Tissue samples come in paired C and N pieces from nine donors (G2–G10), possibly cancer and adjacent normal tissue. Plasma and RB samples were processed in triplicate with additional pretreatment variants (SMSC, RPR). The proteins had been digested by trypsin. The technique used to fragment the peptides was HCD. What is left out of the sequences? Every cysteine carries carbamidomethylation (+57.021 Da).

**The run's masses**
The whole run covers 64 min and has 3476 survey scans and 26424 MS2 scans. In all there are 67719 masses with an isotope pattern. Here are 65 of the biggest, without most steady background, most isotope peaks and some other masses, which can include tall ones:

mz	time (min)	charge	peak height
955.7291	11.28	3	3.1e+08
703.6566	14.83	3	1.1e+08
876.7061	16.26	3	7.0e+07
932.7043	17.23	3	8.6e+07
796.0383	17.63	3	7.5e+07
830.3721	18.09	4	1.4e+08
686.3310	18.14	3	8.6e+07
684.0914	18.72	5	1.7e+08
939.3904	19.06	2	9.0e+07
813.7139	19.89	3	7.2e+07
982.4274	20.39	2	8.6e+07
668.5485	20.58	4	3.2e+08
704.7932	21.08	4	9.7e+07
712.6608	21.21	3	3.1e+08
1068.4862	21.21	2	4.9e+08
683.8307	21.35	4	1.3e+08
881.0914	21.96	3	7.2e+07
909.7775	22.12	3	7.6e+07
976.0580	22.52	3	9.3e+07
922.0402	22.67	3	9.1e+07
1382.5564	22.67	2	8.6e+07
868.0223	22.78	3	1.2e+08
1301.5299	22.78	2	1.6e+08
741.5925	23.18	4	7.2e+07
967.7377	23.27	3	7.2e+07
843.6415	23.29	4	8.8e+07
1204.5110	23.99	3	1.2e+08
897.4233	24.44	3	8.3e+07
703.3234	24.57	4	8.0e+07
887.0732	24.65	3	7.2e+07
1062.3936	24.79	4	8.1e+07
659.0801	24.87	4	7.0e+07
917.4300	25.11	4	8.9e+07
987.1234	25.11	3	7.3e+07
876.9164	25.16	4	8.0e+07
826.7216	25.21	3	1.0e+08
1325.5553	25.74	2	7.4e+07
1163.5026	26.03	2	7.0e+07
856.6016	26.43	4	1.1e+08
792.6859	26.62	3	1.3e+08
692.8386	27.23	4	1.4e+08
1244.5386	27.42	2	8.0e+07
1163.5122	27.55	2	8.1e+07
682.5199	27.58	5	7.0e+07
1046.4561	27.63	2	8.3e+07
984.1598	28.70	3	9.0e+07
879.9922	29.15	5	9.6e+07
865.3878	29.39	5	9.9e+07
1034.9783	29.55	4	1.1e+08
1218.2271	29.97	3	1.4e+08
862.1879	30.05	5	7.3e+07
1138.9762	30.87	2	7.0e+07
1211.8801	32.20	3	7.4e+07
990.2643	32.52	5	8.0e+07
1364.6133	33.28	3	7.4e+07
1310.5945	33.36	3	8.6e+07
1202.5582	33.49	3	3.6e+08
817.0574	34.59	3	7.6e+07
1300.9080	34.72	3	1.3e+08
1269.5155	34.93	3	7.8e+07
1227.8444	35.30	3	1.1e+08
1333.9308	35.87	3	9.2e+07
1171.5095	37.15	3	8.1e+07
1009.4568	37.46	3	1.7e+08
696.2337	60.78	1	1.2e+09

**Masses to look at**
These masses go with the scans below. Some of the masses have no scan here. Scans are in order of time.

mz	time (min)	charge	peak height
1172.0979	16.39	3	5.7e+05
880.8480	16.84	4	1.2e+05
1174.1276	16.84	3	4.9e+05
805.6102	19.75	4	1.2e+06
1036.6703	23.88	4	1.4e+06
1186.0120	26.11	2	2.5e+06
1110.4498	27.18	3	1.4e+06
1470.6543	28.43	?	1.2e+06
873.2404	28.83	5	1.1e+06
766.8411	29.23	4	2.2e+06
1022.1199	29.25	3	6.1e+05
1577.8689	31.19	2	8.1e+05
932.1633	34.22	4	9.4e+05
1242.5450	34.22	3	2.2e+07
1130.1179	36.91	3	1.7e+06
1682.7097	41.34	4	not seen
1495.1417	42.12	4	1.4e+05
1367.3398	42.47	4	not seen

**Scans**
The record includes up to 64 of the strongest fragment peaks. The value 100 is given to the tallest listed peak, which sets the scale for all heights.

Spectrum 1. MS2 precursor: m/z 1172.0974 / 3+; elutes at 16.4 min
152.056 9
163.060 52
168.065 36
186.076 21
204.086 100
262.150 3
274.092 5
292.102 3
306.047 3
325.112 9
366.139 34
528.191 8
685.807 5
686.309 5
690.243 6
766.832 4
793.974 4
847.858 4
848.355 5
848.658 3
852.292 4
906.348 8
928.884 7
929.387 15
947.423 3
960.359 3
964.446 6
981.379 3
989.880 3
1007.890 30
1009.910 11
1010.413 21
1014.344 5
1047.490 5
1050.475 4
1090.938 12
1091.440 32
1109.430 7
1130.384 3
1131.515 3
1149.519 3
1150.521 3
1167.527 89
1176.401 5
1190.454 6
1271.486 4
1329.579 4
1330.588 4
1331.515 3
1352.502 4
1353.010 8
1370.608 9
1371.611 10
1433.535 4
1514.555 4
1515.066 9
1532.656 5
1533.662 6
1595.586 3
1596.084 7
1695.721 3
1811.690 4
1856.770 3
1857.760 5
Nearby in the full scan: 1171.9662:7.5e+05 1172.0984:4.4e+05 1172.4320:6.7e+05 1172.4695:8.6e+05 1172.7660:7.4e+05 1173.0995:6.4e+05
Interpretation: no peptide assigned

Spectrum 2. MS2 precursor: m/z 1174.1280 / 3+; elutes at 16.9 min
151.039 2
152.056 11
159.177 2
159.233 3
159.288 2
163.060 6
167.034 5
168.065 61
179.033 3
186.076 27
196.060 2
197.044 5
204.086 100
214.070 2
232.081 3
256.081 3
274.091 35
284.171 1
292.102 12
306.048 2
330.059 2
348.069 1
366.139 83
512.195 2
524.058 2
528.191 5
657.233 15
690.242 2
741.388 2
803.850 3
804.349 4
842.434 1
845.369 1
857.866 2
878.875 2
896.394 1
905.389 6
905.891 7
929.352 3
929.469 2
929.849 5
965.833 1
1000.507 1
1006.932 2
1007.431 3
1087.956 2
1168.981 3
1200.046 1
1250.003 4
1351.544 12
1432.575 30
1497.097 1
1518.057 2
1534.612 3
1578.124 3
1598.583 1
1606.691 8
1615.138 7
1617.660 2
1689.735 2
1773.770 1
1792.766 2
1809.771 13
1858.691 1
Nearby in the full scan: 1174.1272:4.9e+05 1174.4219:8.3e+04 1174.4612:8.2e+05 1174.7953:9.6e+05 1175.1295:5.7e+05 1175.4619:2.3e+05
Interpretation: NACCTASTSQELHK plus an N-glycan near 1914 Da; its composition is open - 90%
Matched peaks: y2 +HK (284.171), y6 (741.388), y7 +T (842.434), y8 +S (929.469), y9 +A (1000.507), HexNAc-2H2O oxonium (168.065), HexNAc-H2O oxonium (186.076), HexNAc oxonium (204.086), NeuAc-H2O oxonium (274.091), NeuAc oxonium (292.102), HexHexNAc oxonium (366.139), Hex2HexNAc oxonium (528.191), HexHexNAcNeuAc oxonium (657.233), Y0++ (803.850), Y1++ (905.389), Y2++ (1006.932), Y3++ (1087.956), Y4++ (1168.981), Y5++ (1250.003), Y0 (1606.691), Y1 (1809.771), Y0++ iso1 (804.349), Y1++ iso1 (905.891), Y2++ iso1 (1007.431)

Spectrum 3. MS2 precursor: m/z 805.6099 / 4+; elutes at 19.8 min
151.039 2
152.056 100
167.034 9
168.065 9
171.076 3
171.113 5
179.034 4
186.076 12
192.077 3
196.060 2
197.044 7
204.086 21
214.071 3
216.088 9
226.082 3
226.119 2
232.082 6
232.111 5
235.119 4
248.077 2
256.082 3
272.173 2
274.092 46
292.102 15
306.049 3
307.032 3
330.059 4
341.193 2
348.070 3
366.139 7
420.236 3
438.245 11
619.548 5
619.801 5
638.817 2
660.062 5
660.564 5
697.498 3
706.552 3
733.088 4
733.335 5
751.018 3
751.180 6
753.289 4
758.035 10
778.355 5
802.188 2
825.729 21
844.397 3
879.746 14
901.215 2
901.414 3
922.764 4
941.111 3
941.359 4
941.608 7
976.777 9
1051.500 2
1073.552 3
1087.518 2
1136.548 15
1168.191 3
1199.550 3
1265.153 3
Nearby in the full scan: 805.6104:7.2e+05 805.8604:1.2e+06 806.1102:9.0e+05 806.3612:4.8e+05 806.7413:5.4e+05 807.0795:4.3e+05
Interpretation: no peptide assigned

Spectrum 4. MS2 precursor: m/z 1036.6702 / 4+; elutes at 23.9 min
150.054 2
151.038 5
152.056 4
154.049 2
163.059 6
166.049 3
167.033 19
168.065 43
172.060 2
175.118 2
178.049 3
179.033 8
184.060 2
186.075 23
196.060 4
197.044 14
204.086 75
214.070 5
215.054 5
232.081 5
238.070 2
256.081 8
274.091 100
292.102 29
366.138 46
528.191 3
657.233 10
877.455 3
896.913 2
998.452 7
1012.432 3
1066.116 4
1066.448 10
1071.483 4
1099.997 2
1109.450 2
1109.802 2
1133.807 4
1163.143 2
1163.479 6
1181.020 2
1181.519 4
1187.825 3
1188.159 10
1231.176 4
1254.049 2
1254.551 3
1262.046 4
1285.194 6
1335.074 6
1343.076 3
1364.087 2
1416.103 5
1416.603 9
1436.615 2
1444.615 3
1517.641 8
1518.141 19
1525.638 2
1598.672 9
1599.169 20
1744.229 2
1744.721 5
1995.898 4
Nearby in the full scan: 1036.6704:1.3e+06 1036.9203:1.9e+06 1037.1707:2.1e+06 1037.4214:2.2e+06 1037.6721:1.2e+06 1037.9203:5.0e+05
Interpretation: unknown

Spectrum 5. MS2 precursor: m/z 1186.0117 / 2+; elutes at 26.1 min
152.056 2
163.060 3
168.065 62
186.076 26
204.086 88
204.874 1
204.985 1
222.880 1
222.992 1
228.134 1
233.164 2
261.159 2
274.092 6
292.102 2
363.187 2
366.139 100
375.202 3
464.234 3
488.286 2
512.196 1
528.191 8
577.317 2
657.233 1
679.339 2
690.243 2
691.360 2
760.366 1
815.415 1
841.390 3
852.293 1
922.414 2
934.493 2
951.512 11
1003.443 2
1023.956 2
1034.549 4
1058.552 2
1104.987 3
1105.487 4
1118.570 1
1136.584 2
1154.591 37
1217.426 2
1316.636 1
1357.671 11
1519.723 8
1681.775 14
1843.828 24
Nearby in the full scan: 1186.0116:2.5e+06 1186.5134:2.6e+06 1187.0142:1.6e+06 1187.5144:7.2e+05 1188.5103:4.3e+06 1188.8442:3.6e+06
Interpretation: FLNLTSEK carrying about 1420 Da of N-glycan of unsettled composition - 90%
Matched peaks: y3 +SEK (363.187), y4 +T (464.234), y5 +L (577.317), y6 +N (691.360), b2 +FL (261.159), b3 +N (375.202), b4 +L (488.286), a2 (233.164), HexNAc-2H2O oxonium (168.065), HexNAc-H2O oxonium (186.076), HexNAc oxonium (204.086), HexHexNAc oxonium (366.139), Hex2HexNAc oxonium (528.191), Y2++ (679.339), Y3++ (760.366), Y4++ (841.390), Y5++ (922.414), Y0 (951.512), Y1 (1154.591), Y2 (1357.671), Y3 (1519.723), Y4 (1681.775), Y5 (1843.828), int LN (228.134)

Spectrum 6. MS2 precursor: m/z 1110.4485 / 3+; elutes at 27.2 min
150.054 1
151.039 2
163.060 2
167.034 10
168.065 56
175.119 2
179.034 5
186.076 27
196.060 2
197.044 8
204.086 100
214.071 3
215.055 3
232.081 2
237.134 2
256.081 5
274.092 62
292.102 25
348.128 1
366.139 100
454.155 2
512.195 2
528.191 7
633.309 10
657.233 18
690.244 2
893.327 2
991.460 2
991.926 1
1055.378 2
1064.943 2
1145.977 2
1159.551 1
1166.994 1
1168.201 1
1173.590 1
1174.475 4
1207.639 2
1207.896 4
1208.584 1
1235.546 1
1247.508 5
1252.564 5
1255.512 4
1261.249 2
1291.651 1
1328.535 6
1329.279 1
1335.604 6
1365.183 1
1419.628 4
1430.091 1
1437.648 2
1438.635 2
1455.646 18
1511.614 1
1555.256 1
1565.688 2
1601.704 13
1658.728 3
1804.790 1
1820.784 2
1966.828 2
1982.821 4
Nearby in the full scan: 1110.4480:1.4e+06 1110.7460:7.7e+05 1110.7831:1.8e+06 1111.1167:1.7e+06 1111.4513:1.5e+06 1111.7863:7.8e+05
Interpretation: NFTAADWGQSR carrying about 2077 Da of N-glycan of unsettled composition - 90%
Matched peaks: y1 +R (175.119), y5 (633.309), y9 (991.460), HexNAc-2H2O oxonium (168.065), HexNAc-H2O oxonium (186.076), HexNAc oxonium (204.086), HexHexNAc oxonium (366.139), HexHexNAcFuc oxonium (512.195), Hex2HexNAc oxonium (528.191), Y4++ (991.926), Y0 (1252.564), Y1 (1455.646), Y1+Fuc (1601.704), Y2 (1658.728), Y2+Fuc (1804.790), Y3 (1820.784), Y4 (1982.821)

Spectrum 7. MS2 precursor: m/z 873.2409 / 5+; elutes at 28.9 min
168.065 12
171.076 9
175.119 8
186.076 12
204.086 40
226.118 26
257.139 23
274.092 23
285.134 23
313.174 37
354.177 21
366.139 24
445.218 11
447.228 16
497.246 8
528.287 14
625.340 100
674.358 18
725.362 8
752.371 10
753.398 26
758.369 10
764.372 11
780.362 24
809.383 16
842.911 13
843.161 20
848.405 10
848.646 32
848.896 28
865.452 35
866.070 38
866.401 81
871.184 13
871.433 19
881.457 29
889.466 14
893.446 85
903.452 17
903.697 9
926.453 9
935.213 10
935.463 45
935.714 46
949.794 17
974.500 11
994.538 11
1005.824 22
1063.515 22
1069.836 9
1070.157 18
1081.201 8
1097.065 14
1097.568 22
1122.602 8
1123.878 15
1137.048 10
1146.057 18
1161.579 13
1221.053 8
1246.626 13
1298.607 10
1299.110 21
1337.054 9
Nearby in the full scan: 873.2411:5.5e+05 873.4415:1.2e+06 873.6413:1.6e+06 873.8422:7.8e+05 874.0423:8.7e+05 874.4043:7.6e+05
Interpretation: KLS(ph)DHPPTLPLQQHQHQPQPPQYAPAPQQLQQPPQQR - 40% or KLSDHPPT(ph)LPLQQHQHQPQPPQYAPAPQQLQQPPQQR - 10%
Matched peaks for the first candidate: y1 +R (175.119), y4 +PQQ (528.287), y5 +P (625.340), y5++ (313.174), y6 +Q (753.398), y7 +Q (881.457), y8 +L (994.538), y9 +Q (1122.602), y11++ +PQ (674.358), b19++ (1146.057), b19+++ (764.372), b24+++ (949.794), b26+++ +PA (1005.824), b19-H3PO4++ (1097.065), b19-H2O++ (1137.048), int QPQ (354.177), b19-H3PO4++ iso1 (1097.568)

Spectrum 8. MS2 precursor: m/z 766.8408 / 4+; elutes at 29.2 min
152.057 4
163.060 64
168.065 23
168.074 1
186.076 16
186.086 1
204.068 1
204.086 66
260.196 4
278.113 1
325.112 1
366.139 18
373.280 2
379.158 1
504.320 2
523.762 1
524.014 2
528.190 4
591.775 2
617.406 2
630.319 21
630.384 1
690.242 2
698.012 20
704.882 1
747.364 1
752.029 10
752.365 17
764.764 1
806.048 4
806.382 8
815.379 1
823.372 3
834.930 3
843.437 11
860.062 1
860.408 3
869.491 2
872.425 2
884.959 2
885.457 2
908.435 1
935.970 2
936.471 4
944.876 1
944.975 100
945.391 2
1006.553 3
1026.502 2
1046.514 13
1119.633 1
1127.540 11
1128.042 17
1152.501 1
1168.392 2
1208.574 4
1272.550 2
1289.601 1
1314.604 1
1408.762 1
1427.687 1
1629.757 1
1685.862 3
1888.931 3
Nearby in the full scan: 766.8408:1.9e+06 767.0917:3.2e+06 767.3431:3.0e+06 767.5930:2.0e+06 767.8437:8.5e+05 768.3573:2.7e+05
Interpretation: YN(HexNAc2Hex6)TSTLHHDIMLLK - 90%
Matched peaks: y2 +LK (260.196), y3 +L (373.280), y4 +M (504.320), y5 +I (617.406), y7 +HD (869.491), y8 +H (1006.553), y9 +L (1119.633), y12 +TST (1408.762), y12++ (704.882), b2 +YN (278.113), b3 +T (379.158), b10++ (591.775), HexNAc-2H2O oxonium (168.065), HexNAc-H2O oxonium (186.076), HexNAc oxonium (204.086), HexHexNAc oxonium (366.139), Y2++++ (523.762), Hex2HexNAc oxonium (528.190), Y1+++ (630.319), Y2+++ (698.012), Y3+++ (752.029), Y4+++ (806.048), Y0++ (843.437), Y5+++ (860.062), Y1++ (944.975), Y2++ (1046.514), Y3++ (1127.540), Y4++ (1208.574), Y5++ (1289.601), Y0 (1685.862), Y1 (1888.931), Y2++++ iso1 (524.014), Y3+++ iso1 (752.365), Y4+++ iso1 (806.382), Y3++ iso1 (1128.042)

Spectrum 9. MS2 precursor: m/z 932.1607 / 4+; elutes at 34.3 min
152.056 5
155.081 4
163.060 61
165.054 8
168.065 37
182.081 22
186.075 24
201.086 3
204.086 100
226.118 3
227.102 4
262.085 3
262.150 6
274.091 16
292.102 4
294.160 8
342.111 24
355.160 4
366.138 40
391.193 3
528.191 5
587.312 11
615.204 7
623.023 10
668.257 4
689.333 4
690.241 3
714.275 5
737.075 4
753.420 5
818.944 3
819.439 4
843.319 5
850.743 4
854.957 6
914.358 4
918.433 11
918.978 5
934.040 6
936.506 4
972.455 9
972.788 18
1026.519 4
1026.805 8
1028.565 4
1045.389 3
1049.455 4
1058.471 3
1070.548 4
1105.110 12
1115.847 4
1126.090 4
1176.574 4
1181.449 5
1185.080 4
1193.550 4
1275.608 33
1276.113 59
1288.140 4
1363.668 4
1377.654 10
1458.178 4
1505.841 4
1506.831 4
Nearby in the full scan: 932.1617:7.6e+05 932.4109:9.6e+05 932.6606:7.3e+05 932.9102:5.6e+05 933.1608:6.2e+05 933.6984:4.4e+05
Interpretation: LAGKPTHVNVSVVMAEVDGTCY, glycosylated (about 1378 Da of glycan, composition uncertain) - 90%
Matched peaks: y1 +Y (182.081), y2 +C (342.111), y5 +DGT (615.204), y6 +V (714.275), y7 +E (843.319), y8 +A (914.358), y9 +M (1045.389), HexNAc-2H2O oxonium (168.065), HexNAc-H2O oxonium (186.075), HexNAc oxonium (204.086), HexHexNAc oxonium (366.138), Hex2HexNAc oxonium (528.191), Y1+++ (850.743), Y2+++ (918.433), Y3+++ (972.455), Y1++ (1275.608), Y3++ (1458.178), int AE (201.086), int TC (262.085), Y3+++ iso1 (972.788), Y1++ iso1 (1276.113)

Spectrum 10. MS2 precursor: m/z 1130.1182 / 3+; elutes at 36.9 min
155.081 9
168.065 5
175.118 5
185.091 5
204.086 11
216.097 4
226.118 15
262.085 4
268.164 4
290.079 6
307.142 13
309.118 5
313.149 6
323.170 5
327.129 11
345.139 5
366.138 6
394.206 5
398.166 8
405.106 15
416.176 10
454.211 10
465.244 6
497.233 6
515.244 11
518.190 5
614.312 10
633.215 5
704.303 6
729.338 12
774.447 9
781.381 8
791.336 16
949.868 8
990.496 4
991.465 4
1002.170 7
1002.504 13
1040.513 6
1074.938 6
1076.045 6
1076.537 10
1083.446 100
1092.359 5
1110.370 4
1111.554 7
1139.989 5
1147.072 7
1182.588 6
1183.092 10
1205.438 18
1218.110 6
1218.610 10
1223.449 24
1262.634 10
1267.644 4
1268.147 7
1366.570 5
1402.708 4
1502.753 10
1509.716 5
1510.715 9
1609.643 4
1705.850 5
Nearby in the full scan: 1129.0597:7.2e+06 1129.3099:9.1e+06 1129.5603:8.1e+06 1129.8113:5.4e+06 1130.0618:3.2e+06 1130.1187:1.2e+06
Interpretation: CEDIDECSTIPGICEGGECTNTVSSYFCK - 99%
Matched peaks: y2 +CK (307.142), y3 +F (454.211), y5 +SY (704.303), y6 +S (791.336), y11 (1366.570), y14 +GGE (1609.643), y16++ +CE (949.868), y19++ +PGI (1083.446), y20++ +I (1139.989), b2 +CE (290.079), b3 +D (405.106), b4 +I (518.190), b5 +D (633.215), b9 (1110.370), b10 +I (1223.449), y19-NH3++ (1074.938), b9-H2O (1092.359), b10-H2O (1205.438), a2 (262.085), int PG (155.081), int TN (216.097), int IPG (268.164)

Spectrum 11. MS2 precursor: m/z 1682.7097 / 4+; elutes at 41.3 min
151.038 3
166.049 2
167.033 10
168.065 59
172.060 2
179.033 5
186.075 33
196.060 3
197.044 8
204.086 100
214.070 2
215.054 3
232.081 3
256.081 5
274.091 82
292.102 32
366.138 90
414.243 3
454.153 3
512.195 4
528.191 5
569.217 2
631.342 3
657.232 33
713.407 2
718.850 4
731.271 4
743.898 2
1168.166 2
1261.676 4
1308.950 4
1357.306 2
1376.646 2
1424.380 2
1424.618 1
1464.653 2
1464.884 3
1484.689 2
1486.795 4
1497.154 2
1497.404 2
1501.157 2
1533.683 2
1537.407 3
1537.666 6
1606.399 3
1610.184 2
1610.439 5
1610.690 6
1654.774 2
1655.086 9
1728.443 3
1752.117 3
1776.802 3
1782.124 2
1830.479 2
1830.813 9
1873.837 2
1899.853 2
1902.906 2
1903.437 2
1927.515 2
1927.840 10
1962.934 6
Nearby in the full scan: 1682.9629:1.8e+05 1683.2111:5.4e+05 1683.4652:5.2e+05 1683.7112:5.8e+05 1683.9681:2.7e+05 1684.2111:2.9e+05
Interpretation: not identified

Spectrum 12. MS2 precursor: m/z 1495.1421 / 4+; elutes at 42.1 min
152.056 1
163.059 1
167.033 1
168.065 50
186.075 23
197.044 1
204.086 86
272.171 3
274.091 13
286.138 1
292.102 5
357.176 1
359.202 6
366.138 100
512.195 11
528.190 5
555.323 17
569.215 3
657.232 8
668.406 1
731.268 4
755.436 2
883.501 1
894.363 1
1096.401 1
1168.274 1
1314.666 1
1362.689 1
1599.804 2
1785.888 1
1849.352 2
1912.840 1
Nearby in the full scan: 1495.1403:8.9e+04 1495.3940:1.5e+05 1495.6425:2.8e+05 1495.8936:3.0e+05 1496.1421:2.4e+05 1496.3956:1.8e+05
Interpretation: none found

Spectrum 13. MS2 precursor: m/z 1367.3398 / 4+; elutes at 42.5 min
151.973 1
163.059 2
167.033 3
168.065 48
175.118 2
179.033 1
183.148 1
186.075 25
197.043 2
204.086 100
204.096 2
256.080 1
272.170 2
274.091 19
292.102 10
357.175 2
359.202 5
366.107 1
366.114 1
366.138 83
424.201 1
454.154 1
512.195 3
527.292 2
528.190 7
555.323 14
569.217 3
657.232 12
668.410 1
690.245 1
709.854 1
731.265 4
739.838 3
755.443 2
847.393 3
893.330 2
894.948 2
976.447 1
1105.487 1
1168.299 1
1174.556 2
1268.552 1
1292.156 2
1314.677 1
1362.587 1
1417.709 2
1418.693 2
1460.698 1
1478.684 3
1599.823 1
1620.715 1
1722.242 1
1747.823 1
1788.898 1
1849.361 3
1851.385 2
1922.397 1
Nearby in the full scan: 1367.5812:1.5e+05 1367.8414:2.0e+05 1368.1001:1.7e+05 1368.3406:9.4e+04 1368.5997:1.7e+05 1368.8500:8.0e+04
Interpretation: DAVAFTCEPETQDATYLWWVNNQSLPVSPR carrying about 1972 Da of N-glycan of unsettled composition - 90%
Matched peaks: y1 +R (175.118), y2 +P (272.170), y3 +S (359.202), y5 +PV (555.323), y6 +L (668.410), y7 +S (755.443), b4 (357.175), HexNAc-2H2O oxonium (168.065), HexNAc-H2O oxonium (186.075), HexNAc oxonium (204.086), HexHexNAc oxonium (366.138), HexHexNAcFuc oxonium (512.195), Hex2HexNAc oxonium (528.190), Y0++ (1747.823), Y1++ (1849.361), Y1+Fuc++ (1922.397)

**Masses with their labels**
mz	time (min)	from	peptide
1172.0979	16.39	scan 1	not assigned
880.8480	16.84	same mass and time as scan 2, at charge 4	NACCTASTSQELHK with an N-glycan of about 1914 Da, composition not settled
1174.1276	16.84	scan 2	NACCTASTSQELHK, glycosylated (about 1914 Da of glycan, composition uncertain)
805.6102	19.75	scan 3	not assigned
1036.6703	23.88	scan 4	not assigned
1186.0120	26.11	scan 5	FLNLTSEK, glycosylated (about 1420 Da of glycan, composition uncertain)
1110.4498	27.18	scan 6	NFTAADWGQSR with an N-glycan of about 2077 Da, composition not settled
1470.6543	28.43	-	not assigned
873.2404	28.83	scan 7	KLS(ph)DHPPTLPLQQHQHQPQPPQYAPAPQQLQQPPQQR (only a guess)
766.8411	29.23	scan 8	YN(HexNAc2Hex6)TSTLHHDIMLLK
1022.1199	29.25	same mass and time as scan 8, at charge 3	YN(HexNAc2Hex6)TSTLHHDIMLLK
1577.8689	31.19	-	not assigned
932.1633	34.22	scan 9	LAGKPTHVNVSVVMAEVDGTCY plus an N-glycan near 1378 Da; its composition is open
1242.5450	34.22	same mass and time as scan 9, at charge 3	LAGKPTHVNVSVVMAEVDGTCY, glycosylated (about 1378 Da of glycan, composition uncertain)
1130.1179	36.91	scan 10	CEDIDECSTIPGICEGGECTNTVSSYFCK
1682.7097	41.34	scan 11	not assigned
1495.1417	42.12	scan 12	not assigned
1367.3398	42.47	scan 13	DAVAFTCEPETQDATYLWWVNNQSLPVSPR with an N-glycan of about 1972 Da, composition not settled